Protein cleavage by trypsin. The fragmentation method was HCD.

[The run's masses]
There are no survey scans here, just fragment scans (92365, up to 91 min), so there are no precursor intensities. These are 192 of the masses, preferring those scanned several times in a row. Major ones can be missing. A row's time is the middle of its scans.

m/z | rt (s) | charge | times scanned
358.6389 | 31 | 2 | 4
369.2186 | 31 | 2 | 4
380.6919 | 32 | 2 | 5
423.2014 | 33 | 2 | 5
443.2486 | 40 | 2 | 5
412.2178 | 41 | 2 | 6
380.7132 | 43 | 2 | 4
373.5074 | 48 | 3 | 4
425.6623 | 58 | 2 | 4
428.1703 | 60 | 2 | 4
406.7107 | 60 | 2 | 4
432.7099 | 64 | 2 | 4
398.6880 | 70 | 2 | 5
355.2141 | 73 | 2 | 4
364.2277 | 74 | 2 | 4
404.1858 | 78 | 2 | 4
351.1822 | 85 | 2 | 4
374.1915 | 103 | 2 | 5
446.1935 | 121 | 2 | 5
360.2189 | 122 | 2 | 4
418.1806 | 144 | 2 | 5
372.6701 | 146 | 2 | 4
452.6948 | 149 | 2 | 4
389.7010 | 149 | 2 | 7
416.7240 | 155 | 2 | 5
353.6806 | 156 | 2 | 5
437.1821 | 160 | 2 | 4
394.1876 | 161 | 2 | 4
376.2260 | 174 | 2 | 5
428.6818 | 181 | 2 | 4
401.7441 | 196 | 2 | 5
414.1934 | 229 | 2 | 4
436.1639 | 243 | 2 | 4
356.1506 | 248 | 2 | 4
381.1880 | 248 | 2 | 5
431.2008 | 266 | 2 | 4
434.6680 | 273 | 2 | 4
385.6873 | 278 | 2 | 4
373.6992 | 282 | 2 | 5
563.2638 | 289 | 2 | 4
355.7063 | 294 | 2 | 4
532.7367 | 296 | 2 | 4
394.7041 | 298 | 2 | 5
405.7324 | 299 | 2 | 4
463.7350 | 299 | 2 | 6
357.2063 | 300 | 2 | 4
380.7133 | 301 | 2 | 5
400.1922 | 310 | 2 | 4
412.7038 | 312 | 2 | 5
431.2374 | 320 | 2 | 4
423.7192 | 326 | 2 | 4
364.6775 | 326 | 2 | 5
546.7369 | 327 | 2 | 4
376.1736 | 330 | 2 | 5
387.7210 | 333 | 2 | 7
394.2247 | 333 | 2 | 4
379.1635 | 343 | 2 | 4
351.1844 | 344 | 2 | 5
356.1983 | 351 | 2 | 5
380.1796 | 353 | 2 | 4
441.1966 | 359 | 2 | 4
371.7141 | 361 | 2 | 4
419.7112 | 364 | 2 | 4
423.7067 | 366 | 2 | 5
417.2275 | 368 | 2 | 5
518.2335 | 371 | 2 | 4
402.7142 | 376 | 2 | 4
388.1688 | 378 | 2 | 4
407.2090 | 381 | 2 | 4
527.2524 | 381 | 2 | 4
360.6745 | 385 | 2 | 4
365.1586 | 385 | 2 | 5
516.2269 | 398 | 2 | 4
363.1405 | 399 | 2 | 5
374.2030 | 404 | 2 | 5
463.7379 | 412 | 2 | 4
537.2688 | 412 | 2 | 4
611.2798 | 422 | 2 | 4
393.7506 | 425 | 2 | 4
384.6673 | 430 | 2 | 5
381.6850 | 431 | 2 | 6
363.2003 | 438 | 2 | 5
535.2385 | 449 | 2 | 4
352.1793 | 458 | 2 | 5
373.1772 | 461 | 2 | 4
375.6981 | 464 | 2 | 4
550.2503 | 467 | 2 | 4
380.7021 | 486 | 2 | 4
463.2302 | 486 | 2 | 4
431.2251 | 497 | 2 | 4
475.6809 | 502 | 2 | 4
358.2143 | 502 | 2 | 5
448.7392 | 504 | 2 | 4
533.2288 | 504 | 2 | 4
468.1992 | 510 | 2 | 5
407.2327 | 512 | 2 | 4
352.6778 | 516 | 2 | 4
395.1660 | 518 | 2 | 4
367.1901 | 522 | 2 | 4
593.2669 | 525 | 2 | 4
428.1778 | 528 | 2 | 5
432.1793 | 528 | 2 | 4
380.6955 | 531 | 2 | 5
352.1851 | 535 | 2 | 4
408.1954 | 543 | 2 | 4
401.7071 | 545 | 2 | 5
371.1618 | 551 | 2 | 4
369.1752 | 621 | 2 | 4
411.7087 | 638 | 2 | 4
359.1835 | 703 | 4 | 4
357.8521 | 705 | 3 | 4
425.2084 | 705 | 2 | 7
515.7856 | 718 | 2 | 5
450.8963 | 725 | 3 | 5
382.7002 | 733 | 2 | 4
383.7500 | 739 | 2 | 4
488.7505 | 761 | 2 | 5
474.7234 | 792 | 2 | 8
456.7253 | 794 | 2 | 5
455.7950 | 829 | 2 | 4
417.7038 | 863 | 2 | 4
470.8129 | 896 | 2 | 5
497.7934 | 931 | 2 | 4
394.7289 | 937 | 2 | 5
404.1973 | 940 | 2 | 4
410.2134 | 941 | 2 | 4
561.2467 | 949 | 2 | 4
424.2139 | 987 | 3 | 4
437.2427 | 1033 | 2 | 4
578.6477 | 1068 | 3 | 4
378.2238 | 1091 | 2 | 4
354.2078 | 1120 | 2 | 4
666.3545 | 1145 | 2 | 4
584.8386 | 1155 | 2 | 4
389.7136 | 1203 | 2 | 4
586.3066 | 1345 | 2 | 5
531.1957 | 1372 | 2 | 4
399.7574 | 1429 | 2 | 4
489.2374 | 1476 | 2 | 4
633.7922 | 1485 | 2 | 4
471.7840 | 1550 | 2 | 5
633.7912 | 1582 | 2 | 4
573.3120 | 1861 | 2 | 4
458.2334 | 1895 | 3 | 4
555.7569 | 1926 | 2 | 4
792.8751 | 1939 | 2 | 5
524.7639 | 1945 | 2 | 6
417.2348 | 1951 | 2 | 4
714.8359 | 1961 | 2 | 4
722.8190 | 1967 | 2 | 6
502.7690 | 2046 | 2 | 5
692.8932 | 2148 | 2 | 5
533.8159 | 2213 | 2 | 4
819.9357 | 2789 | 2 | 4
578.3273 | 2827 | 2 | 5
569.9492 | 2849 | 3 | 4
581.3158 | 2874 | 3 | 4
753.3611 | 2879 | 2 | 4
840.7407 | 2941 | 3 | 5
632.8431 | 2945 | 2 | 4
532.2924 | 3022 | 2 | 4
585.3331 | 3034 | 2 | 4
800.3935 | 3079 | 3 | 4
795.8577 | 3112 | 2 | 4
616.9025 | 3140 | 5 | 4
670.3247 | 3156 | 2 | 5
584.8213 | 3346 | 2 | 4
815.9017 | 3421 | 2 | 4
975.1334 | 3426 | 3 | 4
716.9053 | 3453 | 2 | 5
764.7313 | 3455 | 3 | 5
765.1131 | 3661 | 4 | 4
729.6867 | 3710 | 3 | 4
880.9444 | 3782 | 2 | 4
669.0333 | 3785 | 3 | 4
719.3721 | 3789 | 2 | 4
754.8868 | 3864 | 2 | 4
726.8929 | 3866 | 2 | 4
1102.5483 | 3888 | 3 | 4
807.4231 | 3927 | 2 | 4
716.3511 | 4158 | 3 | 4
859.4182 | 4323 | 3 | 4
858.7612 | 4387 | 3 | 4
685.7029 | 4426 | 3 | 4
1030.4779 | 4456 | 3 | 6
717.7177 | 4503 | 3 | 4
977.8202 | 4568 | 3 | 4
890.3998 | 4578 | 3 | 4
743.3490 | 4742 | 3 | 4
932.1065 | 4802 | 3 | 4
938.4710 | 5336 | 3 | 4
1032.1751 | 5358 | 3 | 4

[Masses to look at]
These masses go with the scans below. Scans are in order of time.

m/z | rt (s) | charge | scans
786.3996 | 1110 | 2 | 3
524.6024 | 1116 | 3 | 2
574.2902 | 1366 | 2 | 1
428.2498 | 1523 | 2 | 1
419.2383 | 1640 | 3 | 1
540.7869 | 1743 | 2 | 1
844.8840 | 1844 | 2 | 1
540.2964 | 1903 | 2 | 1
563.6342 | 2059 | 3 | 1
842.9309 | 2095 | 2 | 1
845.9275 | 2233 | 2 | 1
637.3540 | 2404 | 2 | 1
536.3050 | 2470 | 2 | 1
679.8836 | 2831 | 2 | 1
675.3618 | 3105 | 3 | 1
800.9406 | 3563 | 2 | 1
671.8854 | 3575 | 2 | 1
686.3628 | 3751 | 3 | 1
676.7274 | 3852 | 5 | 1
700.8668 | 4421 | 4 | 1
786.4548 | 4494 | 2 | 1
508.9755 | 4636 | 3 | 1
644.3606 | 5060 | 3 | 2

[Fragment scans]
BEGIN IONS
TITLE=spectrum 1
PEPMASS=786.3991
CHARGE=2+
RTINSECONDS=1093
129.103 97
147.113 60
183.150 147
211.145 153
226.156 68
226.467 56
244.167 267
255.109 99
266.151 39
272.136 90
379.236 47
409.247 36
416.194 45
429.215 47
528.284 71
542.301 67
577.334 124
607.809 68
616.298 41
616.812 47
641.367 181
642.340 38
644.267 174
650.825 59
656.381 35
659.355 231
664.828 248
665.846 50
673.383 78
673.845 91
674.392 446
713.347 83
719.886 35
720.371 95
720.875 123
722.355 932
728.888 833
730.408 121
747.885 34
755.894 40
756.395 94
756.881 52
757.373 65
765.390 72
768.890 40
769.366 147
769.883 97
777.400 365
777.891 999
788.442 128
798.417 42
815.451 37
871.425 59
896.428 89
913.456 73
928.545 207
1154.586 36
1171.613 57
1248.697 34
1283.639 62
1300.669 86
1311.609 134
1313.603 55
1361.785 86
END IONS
Fragment annotation:
m/z 147.113: y1
m/z 244.167: y2
m/z 659.355: y6
m/z 815.451: y7
m/z 928.545: y8
m/z 1171.613: y10
m/z 1300.669: y11
m/z 650.825: y11^2
m/z 728.888: y12^2
m/z 272.136: b2
m/z 644.267: b5
m/z 913.456: b7
m/z 607.809: b10^2
m/z 664.828: b11^2
m/z 713.347: b12^2
m/z 129.103: y1-H2O
m/z 226.156: y2-H2O
m/z 798.417: y7-NH3
m/z 1154.586: y10-NH3
m/z 1283.639: y11-NH3
m/z 719.886: y12-H2O^2
m/z 720.371: y12-NH3^2
m/z 255.109: b2-NH3
m/z 896.428: b7-NH3
m/z 1311.609: b11-NH3
m/z 777.400: p-H2O^2
m/z 777.891: p-NH3^2
m/z 416.194: internal PFGN
m/z 720.875: y12-NH3^2 M+1
Rank 1: DRENEIRPFGNPK - high

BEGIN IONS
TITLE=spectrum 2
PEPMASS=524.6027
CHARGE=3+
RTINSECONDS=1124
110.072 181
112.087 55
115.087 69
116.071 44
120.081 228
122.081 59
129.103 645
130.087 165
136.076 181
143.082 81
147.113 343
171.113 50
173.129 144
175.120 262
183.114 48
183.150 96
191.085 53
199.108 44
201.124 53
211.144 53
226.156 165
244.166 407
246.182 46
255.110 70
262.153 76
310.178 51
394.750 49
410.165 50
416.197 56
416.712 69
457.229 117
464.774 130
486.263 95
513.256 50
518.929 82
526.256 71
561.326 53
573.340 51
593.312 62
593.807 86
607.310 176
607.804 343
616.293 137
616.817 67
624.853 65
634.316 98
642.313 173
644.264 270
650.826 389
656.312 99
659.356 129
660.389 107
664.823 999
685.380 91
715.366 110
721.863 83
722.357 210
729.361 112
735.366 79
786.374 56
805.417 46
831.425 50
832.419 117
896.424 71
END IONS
The same neutral mass as scan 1, in a different charge state. Shared peaks include scan 1's b5, b10^2, b11^2, y1, y2 and y6.
Fragment annotation:
m/z 147.113: y1
m/z 244.166: y2
m/z 659.356: y6
m/z 464.774: y8^2
m/z 486.263: y12^3
m/z 644.264: b5
m/z 457.229: b7^2
m/z 607.804: b10^2
m/z 664.823: b11^2
m/z 129.103: y1-H2O
m/z 130.087: y1-NH3
m/z 226.156: y2-H2O
m/z 255.110: b2-NH3
m/z 896.424: b7-NH3
m/z 656.312: b11-NH3^2
m/z 518.929: p-NH3^3
m/z 416.197: internal PFGN
m/z 112.087: immonium R-NH3
m/z 120.081: immonium F
Rank 1: DRENEIRPFGNPK - high

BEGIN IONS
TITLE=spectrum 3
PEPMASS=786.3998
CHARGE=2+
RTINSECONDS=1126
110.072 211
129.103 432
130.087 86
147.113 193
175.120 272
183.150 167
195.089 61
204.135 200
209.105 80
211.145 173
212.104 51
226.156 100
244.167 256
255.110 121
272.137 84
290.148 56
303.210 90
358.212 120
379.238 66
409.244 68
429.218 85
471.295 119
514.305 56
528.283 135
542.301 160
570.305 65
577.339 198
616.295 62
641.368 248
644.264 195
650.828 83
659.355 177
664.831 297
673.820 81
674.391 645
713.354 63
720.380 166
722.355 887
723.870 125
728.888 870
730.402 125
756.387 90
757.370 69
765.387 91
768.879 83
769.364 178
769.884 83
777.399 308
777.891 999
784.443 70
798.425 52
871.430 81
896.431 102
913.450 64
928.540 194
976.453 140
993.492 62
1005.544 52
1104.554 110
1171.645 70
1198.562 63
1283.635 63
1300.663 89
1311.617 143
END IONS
The same neutral mass as scan 2, in a different charge state and at about the same time. Shared peaks include scan 2's b5, b11^2, y1, y2 and y6.
Fragment annotation:
m/z 147.113: y1
m/z 244.167: y2
m/z 358.212: y3
m/z 659.355: y6
m/z 928.540: y8
m/z 1171.645: y10
m/z 1300.663: y11
m/z 650.828: y11^2
m/z 728.888: y12^2
m/z 272.137: b2
m/z 644.264: b5
m/z 913.450: b7
m/z 664.831: b11^2
m/z 713.354: b12^2
m/z 129.103: y1-H2O
m/z 130.087: y1-NH3
m/z 226.156: y2-H2O
m/z 798.425: y7-NH3
m/z 1283.635: y11-NH3
m/z 720.380: y12-NH3^2
m/z 255.110: b2-NH3
m/z 896.431: b7-NH3
m/z 993.492: b8-NH3
m/z 1311.617: b11-NH3
m/z 777.399: p-H2O^2
m/z 777.891: p-NH3^2
m/z 212.104: internal NP
Rank 1: DRENEIRPFGNPK - high

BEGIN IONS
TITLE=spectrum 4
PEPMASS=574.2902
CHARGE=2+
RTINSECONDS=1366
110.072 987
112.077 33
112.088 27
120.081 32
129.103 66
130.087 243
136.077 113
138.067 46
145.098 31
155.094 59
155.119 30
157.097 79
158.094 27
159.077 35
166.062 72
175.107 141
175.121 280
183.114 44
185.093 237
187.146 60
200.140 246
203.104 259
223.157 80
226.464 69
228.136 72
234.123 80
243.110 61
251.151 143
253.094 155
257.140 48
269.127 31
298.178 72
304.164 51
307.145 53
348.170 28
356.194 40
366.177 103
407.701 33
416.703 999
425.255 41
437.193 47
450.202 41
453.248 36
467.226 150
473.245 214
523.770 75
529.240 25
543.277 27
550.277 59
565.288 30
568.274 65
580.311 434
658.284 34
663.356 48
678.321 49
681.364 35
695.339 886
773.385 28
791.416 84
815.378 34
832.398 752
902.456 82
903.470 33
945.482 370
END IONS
Fragment annotation:
m/z 175.121: y1
m/z 304.164: y2
m/z 467.226: y3
m/z 580.311: y4
m/z 695.339: y5
m/z 348.170: y5^2
m/z 832.398: y6
m/z 416.703: y6^2
m/z 945.482: y7
m/z 473.245: y7^2
m/z 523.770: y8^2
m/z 203.104: b2
m/z 453.248: b4
m/z 568.274: b5
m/z 681.364: b6
m/z 158.094: y1-NH3
m/z 450.202: y3-NH3
m/z 815.378: y6-NH3
m/z 407.701: y6-H2O^2
m/z 185.093: b2-H2O
m/z 298.178: b3-H2O
m/z 175.107: a2
m/z 425.255: a4
m/z 565.288: p-H2O^2
m/z 223.157: internal LH-CO
m/z 251.151: internal LH
m/z 253.094: internal HD
m/z 366.177: internal LHD
m/z 529.240: internal HDLY
m/z 110.072: immonium H
m/z 112.088: immonium R-NH3
m/z 136.077: immonium Y
Rank 1: TTLHDLYER - high
Further peaks fit a co-eluting peptide: NLQGALLGHHS [z=2] - b2 228.136, y2 243.110, b3 356.194, y4 437.193, y5 550.277, y6 663.356, y8 791.416

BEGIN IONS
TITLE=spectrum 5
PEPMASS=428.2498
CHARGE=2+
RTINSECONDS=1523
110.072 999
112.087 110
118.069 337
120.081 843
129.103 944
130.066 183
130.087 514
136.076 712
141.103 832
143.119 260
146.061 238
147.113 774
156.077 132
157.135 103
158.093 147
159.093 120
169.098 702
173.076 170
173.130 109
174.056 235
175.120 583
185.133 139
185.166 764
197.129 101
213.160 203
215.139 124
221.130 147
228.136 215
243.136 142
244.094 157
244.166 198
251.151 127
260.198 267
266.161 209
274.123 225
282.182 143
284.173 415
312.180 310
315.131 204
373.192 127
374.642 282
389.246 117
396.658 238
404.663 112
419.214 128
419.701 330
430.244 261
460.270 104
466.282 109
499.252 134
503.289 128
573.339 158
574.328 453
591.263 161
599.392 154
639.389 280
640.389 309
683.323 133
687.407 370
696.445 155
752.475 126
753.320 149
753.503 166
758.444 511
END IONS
Fragment annotation:
m/z 147.113: y1
m/z 260.198: y2
m/z 389.246: y3
m/z 503.289: y4
m/z 574.328: y5
m/z 687.407: y6
m/z 758.444: y7
m/z 169.098: b2
m/z 282.182: b3
m/z 129.103: y1-H2O
m/z 130.087: y1-NH3
m/z 141.103: a2
m/z 315.131: internal ANE
Rank 1: PALANEIK - high

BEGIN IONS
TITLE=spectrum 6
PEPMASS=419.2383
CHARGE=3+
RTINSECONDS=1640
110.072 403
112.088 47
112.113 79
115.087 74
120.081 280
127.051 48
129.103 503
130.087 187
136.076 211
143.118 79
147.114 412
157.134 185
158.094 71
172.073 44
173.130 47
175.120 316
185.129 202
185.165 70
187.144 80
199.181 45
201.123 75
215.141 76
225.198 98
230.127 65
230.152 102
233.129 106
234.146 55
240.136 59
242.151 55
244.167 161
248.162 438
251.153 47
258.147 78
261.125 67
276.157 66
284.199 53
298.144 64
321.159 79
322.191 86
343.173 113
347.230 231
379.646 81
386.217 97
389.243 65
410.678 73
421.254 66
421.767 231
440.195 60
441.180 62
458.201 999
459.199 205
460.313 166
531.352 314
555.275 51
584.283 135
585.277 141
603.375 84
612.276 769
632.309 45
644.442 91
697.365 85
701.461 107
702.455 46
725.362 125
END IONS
Fragment annotation:
m/z 147.114: y1
m/z 248.162: y2
m/z 347.230: y3
m/z 460.313: y4
m/z 531.352: y5
m/z 644.442: y6
m/z 701.461: y7
m/z 343.173: b3
m/z 458.201: b4
m/z 612.276: b6
m/z 725.362: b7
m/z 129.103: y1-H2O
m/z 130.087: y1-NH3
m/z 230.152: y2-H2O
m/z 440.195: b4-H2O
m/z 584.283: a6
m/z 697.365: a7
m/z 157.134: internal LA-CO
m/z 173.130: internal VT-CO
m/z 185.129: internal LA
m/z 201.123: internal VT
m/z 242.151: internal GLA
m/z 284.199: internal ALV
m/z 112.088: immonium R-NH3
Rank 1: RGEDPGLALVTK - high

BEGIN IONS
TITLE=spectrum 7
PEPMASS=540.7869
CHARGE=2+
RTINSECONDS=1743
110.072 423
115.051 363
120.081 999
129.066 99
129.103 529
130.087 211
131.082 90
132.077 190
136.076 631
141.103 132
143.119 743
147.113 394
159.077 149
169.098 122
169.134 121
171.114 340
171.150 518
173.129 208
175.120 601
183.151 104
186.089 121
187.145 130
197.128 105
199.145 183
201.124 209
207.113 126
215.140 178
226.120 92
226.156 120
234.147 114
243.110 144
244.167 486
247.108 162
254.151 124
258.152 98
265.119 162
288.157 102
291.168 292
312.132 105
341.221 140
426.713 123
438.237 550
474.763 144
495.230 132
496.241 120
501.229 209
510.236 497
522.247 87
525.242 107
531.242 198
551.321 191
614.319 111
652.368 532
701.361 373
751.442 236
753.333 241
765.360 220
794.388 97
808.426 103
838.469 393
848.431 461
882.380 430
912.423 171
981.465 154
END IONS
Fragment annotation:
m/z 147.113: y1
m/z 234.147: y2
m/z 291.168: y3
m/z 438.237: y4
m/z 551.321: y5
m/z 652.368: y6
m/z 751.442: y7
m/z 838.469: y8
m/z 115.051: b2
m/z 243.110: b3
m/z 129.103: y1-H2O
m/z 130.087: y1-NH3
m/z 474.763: y9-H2O^2
m/z 312.132: b4-H2O
m/z 288.157: internal SVT
m/z 120.081: immonium F
Rank 1: GGQSVTIFGSK - high

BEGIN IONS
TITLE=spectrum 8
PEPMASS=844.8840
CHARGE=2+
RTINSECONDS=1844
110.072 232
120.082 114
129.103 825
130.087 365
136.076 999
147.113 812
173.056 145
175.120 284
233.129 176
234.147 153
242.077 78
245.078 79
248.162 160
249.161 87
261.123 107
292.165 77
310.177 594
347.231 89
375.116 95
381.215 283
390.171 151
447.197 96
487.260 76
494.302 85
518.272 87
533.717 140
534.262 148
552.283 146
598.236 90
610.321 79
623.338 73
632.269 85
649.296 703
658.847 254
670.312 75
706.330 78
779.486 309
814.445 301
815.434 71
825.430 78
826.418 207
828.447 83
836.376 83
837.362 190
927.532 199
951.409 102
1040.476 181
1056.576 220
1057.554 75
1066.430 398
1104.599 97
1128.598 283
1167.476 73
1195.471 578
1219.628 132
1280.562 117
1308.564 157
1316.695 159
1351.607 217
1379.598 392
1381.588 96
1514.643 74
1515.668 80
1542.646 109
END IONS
Fragment annotation:
m/z 147.113: y1
m/z 310.177: y2
m/z 381.215: y3
m/z 494.302: y4
m/z 623.338: y5
m/z 1040.476: y9
m/z 534.262: b4
m/z 649.296: b5
m/z 837.362: b7
m/z 951.409: b8
m/z 1066.430: b9
m/z 533.717: b9^2
m/z 1195.471: b10
m/z 598.236: b10^2
m/z 1308.564: b11
m/z 1379.598: b12
m/z 1542.646: b13
m/z 129.103: y1-H2O
m/z 130.087: y1-NH3
m/z 292.165: y2-H2O
m/z 1514.643: y13-H2O
m/z 632.269: b5-NH3
m/z 1167.476: a10
m/z 1280.562: a11
m/z 1351.607: a12
m/z 836.376: p-NH3^2
m/z 173.056: internal N(deam)G
m/z 245.078: internal EN(deam)
m/z 120.082: immonium F
m/z 136.076: immonium Y
Rank 1: RFTEN(deam)GMNDELAYK - high

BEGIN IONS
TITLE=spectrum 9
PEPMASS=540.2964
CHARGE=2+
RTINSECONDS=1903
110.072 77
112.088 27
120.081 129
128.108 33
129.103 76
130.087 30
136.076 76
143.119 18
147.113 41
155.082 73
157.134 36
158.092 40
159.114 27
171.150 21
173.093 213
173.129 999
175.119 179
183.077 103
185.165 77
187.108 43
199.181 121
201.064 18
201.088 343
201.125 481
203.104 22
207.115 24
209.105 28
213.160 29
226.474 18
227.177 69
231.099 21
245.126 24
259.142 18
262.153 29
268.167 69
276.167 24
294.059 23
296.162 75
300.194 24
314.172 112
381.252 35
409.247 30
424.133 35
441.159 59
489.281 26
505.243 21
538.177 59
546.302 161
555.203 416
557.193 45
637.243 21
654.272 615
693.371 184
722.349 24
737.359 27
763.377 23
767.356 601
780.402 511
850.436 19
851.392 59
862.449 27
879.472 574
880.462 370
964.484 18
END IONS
Fragment annotation:
m/z 147.113: y1
m/z 546.302: y4
m/z 693.371: y5
m/z 780.402: y6
m/z 879.472: y7
m/z 201.125: b2
m/z 300.194: b3
m/z 129.103: y1-H2O
m/z 130.087: y1-NH3
m/z 763.377: y6-NH3
m/z 862.449: y7-NH3
m/z 173.129: a2
m/z 159.114: internal VS-CO
m/z 187.108: internal VS
m/z 112.088: immonium R-NH3
m/z 120.081: immonium F
Rank 1: TVVSFNREK - fairly high

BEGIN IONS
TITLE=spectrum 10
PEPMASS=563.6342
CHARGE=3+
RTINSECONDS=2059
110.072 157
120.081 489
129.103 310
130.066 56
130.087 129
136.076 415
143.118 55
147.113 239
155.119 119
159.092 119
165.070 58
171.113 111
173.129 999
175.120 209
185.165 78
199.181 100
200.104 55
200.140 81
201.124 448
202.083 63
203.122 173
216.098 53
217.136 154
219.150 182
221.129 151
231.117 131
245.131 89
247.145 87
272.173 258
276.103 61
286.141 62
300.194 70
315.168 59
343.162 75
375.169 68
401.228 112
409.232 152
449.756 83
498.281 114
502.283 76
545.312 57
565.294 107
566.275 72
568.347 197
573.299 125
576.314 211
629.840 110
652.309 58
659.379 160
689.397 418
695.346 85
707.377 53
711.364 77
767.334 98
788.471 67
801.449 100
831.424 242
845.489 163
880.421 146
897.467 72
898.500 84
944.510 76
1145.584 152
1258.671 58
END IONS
Fragment annotation:
m/z 175.120: y1
m/z 272.173: y2
m/z 409.232: y3
m/z 659.379: y5
m/z 831.424: y7
m/z 944.510: y8
m/z 1145.584: y10
m/z 573.299: y10^2
m/z 1258.671: y11
m/z 629.840: y11^2
m/z 201.124: b2
m/z 300.194: b3
m/z 173.129: a2
m/z 286.141: internal LGD
m/z 315.168: internal LSN
m/z 110.072: immonium H
Rank 1: TVVMLSNLGDHIHPR - high

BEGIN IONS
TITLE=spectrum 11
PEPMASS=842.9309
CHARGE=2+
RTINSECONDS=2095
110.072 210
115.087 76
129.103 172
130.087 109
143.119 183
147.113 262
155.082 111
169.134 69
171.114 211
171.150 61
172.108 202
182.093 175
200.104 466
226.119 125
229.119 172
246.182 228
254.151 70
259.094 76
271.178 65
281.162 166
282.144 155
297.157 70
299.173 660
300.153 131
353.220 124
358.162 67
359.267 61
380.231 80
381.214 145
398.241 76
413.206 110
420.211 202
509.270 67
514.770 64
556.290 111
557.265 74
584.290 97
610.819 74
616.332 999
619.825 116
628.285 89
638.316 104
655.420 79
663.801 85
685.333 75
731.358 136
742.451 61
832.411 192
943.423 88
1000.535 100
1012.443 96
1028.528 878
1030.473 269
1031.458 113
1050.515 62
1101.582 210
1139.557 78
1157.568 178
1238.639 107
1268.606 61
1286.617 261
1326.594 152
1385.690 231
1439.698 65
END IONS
Fragment annotation:
m/z 147.113: y1
m/z 246.182: y2
m/z 359.267: y3
m/z 655.420: y6
m/z 742.451: y7
m/z 1000.535: y9
m/z 1101.582: y10
m/z 1238.639: y11
m/z 619.825: y11^2
m/z 171.114: b2
m/z 300.153: b3
m/z 584.290: b5
m/z 685.333: b6
m/z 943.423: b8
m/z 628.285: b11^2
m/z 1326.594: b12
m/z 663.801: b12^2
m/z 1439.698: b13
m/z 129.103: y1-H2O
m/z 130.087: y1-NH3
m/z 610.819: y11-H2O^2
m/z 282.144: b3-H2O
m/z 1012.443: b9-H2O
m/z 143.119: a2
m/z 556.290: a5
m/z 297.157: internal PQA
m/z 110.072: immonium H
Rank 1: GIEFHTEESPQAIVK - high
Further peaks fit a co-eluting peptide: QAVVEEPVTDPVSGEK [z=2] - b2 200.104, b3 299.173, b4 398.241, y4 420.211, y6 616.332, y7 731.358, y8 832.411, y10 1028.528, y11 1157.568, y12 1286.617, y13 1385.690

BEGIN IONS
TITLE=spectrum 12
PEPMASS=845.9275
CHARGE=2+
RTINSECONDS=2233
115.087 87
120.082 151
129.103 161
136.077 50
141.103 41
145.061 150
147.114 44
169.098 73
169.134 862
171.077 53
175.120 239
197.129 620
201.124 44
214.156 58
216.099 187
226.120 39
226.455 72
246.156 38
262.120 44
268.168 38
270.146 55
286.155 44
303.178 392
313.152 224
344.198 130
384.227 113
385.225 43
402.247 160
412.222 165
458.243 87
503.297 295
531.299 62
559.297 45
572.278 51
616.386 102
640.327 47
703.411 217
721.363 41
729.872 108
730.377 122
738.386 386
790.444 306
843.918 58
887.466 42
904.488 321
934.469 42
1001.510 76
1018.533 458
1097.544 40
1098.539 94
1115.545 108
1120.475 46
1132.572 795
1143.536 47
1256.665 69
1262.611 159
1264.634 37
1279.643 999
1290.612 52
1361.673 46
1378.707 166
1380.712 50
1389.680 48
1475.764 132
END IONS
Fragment annotation:
m/z 175.120: y1
m/z 246.156: y2
m/z 303.178: y3
m/z 402.247: y4
m/z 503.297: y5
m/z 616.386: y6
m/z 703.411: y7
m/z 790.444: y8
m/z 904.488: y9
m/z 1018.533: y10
m/z 1132.572: y11
m/z 1279.643: y12
m/z 640.327: y12^2
m/z 1378.707: y13
m/z 1475.764: y14
m/z 738.386: y14^2
m/z 145.061: b2
m/z 216.099: b3
m/z 313.152: b4
m/z 412.222: b5
m/z 286.155: y3-NH3
m/z 385.225: y4-NH3
m/z 887.466: y9-NH3
m/z 1001.510: y10-NH3
m/z 1115.545: y11-NH3
m/z 1262.611: y12-NH3
m/z 1361.673: y13-NH3
m/z 729.872: y14-NH3^2
m/z 384.227: a5
m/z 141.103: internal AP-CO
m/z 169.098: internal AP
m/z 169.134: internal PV-CO
m/z 197.129: internal PV
m/z 201.124: internal SL
m/z 226.120: internal GAP
m/z 262.120: internal FN
m/z 268.168: internal APV
m/z 344.198: internal PVF
m/z 458.243: internal PVFN
m/z 120.082: immonium F
m/z 730.377: y14-NH3^2 M+1
Rank 1: SGAPVFNNNSSLTVGAR - high

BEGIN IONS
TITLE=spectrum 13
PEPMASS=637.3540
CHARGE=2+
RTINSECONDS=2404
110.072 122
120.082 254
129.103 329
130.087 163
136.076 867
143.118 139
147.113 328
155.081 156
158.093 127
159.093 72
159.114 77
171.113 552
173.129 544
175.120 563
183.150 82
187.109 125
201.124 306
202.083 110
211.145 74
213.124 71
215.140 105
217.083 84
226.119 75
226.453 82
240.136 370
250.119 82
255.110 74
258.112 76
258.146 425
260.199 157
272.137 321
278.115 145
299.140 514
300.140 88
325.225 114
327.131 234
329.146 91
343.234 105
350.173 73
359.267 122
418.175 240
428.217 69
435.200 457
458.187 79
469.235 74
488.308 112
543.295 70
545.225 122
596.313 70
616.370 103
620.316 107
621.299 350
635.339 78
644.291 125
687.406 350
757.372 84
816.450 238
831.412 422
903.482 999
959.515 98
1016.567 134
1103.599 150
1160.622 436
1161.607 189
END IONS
Fragment annotation:
m/z 147.113: y1
m/z 260.199: y2
m/z 616.370: y5
m/z 687.406: y6
m/z 816.450: y7
m/z 903.482: y8
m/z 1016.567: y9
m/z 1103.599: y10
m/z 1160.622: y11
m/z 171.113: b2
m/z 258.146: b3
m/z 129.103: y1-H2O
m/z 130.087: y1-NH3
m/z 543.295: y10-H2O^2
m/z 240.136: b3-H2O
m/z 143.118: a2
Rank 1: IGSLSEAREALK - fairly high

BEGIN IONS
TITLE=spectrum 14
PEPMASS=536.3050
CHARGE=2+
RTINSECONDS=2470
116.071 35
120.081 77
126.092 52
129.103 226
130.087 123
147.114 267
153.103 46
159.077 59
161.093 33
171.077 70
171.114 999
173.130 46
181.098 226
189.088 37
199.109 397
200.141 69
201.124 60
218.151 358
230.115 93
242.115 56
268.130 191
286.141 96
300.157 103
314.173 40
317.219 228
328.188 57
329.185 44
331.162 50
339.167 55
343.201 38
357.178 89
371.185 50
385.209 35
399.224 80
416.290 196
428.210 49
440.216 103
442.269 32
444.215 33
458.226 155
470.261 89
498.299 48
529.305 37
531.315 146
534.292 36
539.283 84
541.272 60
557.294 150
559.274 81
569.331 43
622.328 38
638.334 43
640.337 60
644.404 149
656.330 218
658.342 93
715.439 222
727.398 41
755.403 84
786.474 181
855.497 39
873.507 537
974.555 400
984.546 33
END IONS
Fragment annotation:
m/z 147.114: y1
m/z 218.151: y2
m/z 317.219: y3
m/z 416.290: y4
m/z 531.315: y5
m/z 644.404: y6
m/z 715.439: y7
m/z 786.474: y8
m/z 873.507: y9
m/z 974.555: y10
m/z 199.109: b2
m/z 286.141: b3
m/z 357.178: b4
m/z 656.330: b7
m/z 755.403: b8
m/z 129.103: y1-H2O
m/z 130.087: y1-NH3
m/z 200.141: y2-H2O
m/z 201.124: y2-NH3
m/z 855.497: y9-H2O
m/z 181.098: b2-H2O
m/z 268.130: b3-H2O
m/z 339.167: b4-H2O
m/z 171.114: a2
m/z 329.185: a4
m/z 727.398: a8
m/z 159.077: internal SA
m/z 161.093: internal TS-CO
m/z 171.077: internal TS-H2O
m/z 189.088: internal TS
m/z 230.115: internal SAA
m/z 300.157: internal ALD
m/z 314.173: internal DVV
m/z 328.188: internal LDV
m/z 331.162: internal TSAA
m/z 343.201: internal SAAL
m/z 385.209: internal DVVA
m/z 399.224: internal ALDV
Rank 1: PTSAALDVVAK - high

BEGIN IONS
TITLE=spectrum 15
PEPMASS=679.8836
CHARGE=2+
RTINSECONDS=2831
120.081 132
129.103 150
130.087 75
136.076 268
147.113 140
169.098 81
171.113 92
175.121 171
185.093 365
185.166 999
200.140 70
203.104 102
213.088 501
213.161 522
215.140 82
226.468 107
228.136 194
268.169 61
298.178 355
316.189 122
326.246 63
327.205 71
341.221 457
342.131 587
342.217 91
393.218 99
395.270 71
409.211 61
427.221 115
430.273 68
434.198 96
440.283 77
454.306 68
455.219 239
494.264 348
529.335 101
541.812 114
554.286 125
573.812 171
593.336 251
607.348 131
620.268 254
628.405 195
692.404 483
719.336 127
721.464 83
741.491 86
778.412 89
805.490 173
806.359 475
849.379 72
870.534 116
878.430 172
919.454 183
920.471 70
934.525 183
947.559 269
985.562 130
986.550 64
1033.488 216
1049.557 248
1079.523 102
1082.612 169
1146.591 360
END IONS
Fragment annotation:
m/z 147.113: y1
m/z 393.218: y3
m/z 494.264: y4
m/z 593.336: y5
m/z 692.404: y6
m/z 805.490: y7
m/z 934.525: y8
m/z 1049.557: y9
m/z 573.812: y10^2
m/z 213.161: b2
m/z 554.286: b5
m/z 129.103: y1-H2O
m/z 130.087: y1-NH3
m/z 529.335: y5-CH4SO
m/z 628.405: y6-CH4SO
m/z 741.491: y7-CH4SO
m/z 870.534: y8-CH4SO
m/z 985.562: y9-CH4SO
m/z 1082.612: y10-CH4SO
m/z 541.812: y10-CH4SO^2
m/z 185.166: a2
m/z 342.131: internal PDE
Rank 1: LVPDEIVVTM(ox)VK - high

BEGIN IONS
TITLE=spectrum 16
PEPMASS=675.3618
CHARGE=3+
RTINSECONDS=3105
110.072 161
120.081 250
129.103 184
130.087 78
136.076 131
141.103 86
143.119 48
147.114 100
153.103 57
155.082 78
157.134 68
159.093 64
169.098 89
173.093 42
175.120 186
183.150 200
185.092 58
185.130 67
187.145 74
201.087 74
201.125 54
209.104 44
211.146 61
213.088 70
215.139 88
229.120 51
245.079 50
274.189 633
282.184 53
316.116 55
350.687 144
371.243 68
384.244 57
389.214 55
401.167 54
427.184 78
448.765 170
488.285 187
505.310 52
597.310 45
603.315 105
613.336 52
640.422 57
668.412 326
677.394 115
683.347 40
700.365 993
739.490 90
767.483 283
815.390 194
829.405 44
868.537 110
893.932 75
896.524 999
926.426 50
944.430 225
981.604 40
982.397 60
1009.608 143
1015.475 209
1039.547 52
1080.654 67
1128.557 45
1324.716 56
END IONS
Fragment annotation:
m/z 175.120: y1
m/z 274.189: y2
m/z 389.214: y3
m/z 488.285: y4
m/z 603.315: y5
m/z 700.365: y6
m/z 350.687: y6^2
m/z 815.390: y7
m/z 944.430: y8
m/z 1015.475: y9
m/z 1128.557: y10
m/z 215.139: b2
m/z 371.243: b3
m/z 668.412: b6
m/z 767.483: b7
m/z 384.244: b7^2
m/z 896.524: b8
m/z 448.765: b8^2
m/z 1009.608: b9
m/z 505.310: b9^2
m/z 1080.654: b10
m/z 1324.716: b12
m/z 926.426: y8-H2O
m/z 187.145: a2
m/z 739.490: a7
m/z 157.134: internal LA-CO
m/z 173.093: internal AE-CO
m/z 185.092: internal PS
m/z 185.130: internal LA
m/z 201.087: internal AE
m/z 201.125: internal SL
m/z 213.088: internal DP
m/z 229.120: internal VE
m/z 245.079: internal ED
m/z 316.116: internal AED
m/z 427.184: internal DPDV
Rank 1: TIRPSLVELAEDPDVDVR - high

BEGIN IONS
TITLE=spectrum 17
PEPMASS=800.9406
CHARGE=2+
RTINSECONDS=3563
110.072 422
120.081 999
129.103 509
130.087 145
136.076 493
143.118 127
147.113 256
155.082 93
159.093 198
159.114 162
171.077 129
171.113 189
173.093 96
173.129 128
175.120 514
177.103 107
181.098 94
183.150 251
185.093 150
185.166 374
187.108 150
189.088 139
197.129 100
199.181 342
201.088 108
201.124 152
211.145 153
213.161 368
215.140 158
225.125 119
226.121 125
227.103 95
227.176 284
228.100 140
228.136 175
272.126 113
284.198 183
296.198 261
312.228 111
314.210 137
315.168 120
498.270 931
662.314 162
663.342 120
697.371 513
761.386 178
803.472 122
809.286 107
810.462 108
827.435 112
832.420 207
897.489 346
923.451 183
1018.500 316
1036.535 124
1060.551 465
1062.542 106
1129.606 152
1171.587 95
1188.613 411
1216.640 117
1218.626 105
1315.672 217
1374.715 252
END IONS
Fragment annotation:
m/z 175.120: y1
m/z 697.371: y5
m/z 810.462: y6
m/z 897.489: y7
m/z 1060.551: y8
m/z 1188.613: y9
m/z 1374.715: y11
m/z 227.176: b2
m/z 314.210: b3
m/z 1171.587: y9-NH3
m/z 296.198: b3-H2O
m/z 199.181: a2
m/z 315.168: internal SVQ
m/z 136.076: immonium Y
Rank 1: ILSVQYSIPYYVR - high

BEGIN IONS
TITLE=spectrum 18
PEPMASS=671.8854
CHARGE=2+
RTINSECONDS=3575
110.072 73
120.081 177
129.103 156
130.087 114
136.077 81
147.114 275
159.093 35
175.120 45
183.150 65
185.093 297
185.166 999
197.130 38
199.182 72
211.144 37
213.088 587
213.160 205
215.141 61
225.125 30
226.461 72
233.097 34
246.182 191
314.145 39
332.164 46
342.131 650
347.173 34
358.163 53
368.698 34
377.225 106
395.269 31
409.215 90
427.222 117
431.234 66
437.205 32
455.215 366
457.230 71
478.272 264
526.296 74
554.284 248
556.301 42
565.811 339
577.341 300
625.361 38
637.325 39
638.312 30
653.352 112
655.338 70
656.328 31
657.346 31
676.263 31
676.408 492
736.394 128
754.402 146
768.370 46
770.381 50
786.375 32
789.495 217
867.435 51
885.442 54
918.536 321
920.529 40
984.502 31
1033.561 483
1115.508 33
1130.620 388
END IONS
Relative to scan 15, this peptide measures about 16.00 Da lighter. Recurring here: that scan's b2, b5 and y1. Shifted by that mass: that scan's y3 to 377.225, y4 to 478.272, y5 to 577.341, y6 to 676.408, y7 to 789.495.
Fragment annotation:
m/z 147.114: y1
m/z 246.182: y2
m/z 377.225: y3
m/z 478.272: y4
m/z 577.341: y5
m/z 676.408: y6
m/z 789.495: y7
m/z 918.536: y8
m/z 1033.561: y9
m/z 1130.620: y10
m/z 565.811: y10^2
m/z 213.160: b2
m/z 554.284: b5
m/z 129.103: y1-H2O
m/z 130.087: y1-NH3
m/z 185.166: a2
m/z 185.093: internal PD-CO
m/z 197.130: internal VP
m/z 213.088: internal PD
m/z 233.097: internal TM
m/z 332.164: internal VTM
m/z 342.131: internal PDE
m/z 358.163: internal DEI
m/z 431.234: internal VVTM
m/z 455.215: internal PDEI
m/z 457.230: internal DEIV
m/z 653.352: internal PDEIVV
Rank 1: LVPDEIVVTMVK - high

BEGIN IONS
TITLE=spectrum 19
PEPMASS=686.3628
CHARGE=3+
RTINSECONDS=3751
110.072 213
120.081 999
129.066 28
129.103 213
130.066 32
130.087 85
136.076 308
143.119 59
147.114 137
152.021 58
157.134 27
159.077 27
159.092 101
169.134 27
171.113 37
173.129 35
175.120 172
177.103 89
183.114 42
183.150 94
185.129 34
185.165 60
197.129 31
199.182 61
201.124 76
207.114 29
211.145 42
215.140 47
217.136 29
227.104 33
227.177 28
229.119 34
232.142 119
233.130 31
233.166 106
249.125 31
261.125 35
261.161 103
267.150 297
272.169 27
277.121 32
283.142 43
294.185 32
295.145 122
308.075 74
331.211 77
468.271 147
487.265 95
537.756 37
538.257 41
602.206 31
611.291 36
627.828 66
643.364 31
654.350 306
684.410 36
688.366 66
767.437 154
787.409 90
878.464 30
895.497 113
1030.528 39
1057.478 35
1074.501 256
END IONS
Fragment annotation:
m/z 175.120: y1
m/z 487.265: y4
m/z 787.409: y8
m/z 627.828: y13^2
m/z 261.161: b2
m/z 233.166: a2
m/z 283.142: internal PAN
m/z 120.081: immonium F
Rank 1: LFLFPANPPSSVGSGVPQSR - fairly high

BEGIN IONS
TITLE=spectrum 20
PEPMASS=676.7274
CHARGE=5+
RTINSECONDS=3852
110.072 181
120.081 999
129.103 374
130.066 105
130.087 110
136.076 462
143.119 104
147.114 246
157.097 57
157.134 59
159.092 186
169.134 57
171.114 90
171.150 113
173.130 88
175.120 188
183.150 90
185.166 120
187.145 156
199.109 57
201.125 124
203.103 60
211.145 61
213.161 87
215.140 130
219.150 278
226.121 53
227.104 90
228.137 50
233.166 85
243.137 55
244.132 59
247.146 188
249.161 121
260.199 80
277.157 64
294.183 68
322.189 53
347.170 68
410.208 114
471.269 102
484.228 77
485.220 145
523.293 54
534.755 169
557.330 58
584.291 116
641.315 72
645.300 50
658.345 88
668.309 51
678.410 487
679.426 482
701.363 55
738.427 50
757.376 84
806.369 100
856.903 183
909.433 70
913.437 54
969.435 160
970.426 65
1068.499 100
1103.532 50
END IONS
Fragment annotation:
m/z 175.120: y1
m/z 347.170: y3
m/z 484.228: y4
m/z 806.369: y7
m/z 969.435: y8
m/z 485.220: y8^2
m/z 1068.499: y9
m/z 534.755: y9^2
m/z 584.291: y10^2
m/z 856.903: y15^2
m/z 913.437: y16^2
m/z 909.433: y25^3
m/z 247.146: b2
m/z 410.208: b3
m/z 523.293: b4
m/z 219.150: a2
m/z 173.130: internal SL-CO
m/z 183.150: internal LP-CO
m/z 201.125: internal SL
m/z 211.145: internal LP
m/z 244.132: internal DK
m/z 249.161: internal YL-CO
m/z 277.157: internal YL
m/z 110.072: immonium H
m/z 120.081: immonium F
m/z 136.076: immonium Y
Rank 1: FVYLMGADDVSLDKLPDDAFVVYQGHHGDR - fairly high

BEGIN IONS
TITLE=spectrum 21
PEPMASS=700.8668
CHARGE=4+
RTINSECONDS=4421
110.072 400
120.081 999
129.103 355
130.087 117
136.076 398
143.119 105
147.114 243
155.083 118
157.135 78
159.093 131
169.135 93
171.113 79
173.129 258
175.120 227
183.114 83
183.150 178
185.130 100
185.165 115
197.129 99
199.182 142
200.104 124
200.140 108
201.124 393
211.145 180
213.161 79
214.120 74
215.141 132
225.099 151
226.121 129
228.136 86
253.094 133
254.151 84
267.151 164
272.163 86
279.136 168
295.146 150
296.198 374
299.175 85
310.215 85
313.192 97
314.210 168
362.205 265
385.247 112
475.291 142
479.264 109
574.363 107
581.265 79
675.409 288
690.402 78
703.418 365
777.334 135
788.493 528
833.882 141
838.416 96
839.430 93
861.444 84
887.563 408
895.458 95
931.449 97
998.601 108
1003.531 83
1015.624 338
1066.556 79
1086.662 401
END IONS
Fragment annotation: none
Rank 1: none found

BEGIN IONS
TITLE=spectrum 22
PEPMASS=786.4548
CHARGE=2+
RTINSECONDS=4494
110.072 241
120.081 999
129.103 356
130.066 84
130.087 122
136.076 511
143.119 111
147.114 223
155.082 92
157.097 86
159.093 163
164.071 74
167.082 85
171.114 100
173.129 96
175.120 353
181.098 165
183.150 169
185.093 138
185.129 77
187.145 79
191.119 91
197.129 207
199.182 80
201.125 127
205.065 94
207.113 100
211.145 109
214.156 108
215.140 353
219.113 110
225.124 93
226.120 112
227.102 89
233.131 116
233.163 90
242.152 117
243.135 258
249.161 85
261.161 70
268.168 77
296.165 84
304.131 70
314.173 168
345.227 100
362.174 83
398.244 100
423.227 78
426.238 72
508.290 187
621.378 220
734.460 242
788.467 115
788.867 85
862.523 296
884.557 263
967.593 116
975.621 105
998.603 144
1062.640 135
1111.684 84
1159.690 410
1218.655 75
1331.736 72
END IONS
Fragment annotation:
m/z 147.114: y1
m/z 884.557: y8
m/z 998.603: y9
m/z 1111.684: y10
m/z 243.135: b2
m/z 314.173: b3
m/z 129.103: y1-H2O
m/z 130.087: y1-NH3
m/z 621.378: y11-NH3^2
m/z 225.124: b2-H2O
m/z 296.165: b3-H2O
m/z 215.140: a2
m/z 120.081: immonium F
Rank 1: ELAFLNPELTIALK - fairly high

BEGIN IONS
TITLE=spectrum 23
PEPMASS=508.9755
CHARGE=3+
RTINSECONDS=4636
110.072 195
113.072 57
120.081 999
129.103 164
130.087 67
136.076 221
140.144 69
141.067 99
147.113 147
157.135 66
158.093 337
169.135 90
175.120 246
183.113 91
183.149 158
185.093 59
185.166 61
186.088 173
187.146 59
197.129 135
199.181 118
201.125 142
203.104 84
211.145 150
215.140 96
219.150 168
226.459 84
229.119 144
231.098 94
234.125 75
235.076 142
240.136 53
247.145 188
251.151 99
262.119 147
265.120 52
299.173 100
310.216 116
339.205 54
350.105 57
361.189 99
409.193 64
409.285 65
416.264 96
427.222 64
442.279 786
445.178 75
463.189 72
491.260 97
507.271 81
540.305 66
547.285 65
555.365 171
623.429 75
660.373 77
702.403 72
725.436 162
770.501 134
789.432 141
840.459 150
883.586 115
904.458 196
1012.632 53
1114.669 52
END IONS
Fragment annotation:
m/z 147.113: y1
m/z 187.146: y3^2
m/z 623.429: y5
m/z 770.501: y6
m/z 883.586: y7
m/z 1012.632: y8
m/z 186.088: b2
m/z 299.173: b3
m/z 129.103: y1-H2O
m/z 130.087: y1-NH3
m/z 158.093: a2
m/z 110.072: immonium H
m/z 120.081: immonium F
Rank 1: NALLTELFIHLLK - high

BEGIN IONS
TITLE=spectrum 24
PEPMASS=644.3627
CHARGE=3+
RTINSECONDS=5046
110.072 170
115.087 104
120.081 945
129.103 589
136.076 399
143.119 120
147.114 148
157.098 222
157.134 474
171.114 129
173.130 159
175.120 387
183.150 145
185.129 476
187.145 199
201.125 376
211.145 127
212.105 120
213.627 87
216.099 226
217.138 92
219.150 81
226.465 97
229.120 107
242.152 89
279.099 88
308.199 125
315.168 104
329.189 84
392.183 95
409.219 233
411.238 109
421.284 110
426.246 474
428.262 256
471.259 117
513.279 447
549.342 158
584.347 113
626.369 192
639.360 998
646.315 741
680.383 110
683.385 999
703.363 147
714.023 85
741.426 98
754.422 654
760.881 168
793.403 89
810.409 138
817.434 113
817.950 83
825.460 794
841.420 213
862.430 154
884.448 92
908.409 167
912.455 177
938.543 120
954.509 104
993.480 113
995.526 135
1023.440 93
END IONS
Fragment annotation:
m/z 175.120: y1
m/z 428.262: y4
m/z 639.360: y6
m/z 841.420: y8
m/z 954.509: y9
m/z 185.129: b2
m/z 411.238: y4-NH3
m/z 157.134: a2
m/z 308.199: internal LPP
m/z 421.284: internal ILPP
m/z 549.342: internal PPILQ
m/z 680.383: internal PPILQM
Rank 1: AILPPILQMLSDPNPGVR - fairly high

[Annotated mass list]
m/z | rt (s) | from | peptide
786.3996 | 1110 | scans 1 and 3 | DRENEIRPFGNPK
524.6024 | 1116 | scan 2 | DRENEIRPFGNPK
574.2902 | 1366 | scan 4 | TTLHDLYER
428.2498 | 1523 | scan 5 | PALANEIK
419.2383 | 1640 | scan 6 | RGEDPGLALVTK
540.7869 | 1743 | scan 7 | GGQSVTIFGSK
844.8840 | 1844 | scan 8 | RFTEN(deam)GMNDELAYK
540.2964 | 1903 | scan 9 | TVVSFNREK
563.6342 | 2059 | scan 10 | TVVMLSNLGDHIHPR
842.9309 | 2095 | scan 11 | GIEFHTEESPQAIVK
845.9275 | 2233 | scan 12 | SGAPVFNNNSSLTVGAR
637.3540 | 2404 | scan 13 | IGSLSEAREALK
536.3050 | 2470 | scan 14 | PTSAALDVVAK
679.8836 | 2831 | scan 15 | LVPDEIVVTM(ox)VK
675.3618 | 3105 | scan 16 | TIRPSLVELAEDPDVDVR
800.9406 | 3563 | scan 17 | ILSVQYSIPYYVR
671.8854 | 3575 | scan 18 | LVPDEIVVTMVK
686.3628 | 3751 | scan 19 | LFLFPANPPSSVGSGVPQSR
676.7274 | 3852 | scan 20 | FVYLMGADDVSLDKLPDDAFVVYQGHHGDR
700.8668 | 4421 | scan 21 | unlabelled
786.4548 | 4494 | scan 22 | ELAFLNPELTIALK
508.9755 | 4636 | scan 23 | NALLTELFIHLLK
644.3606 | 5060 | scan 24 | AILPPILQMLSDPNPGVR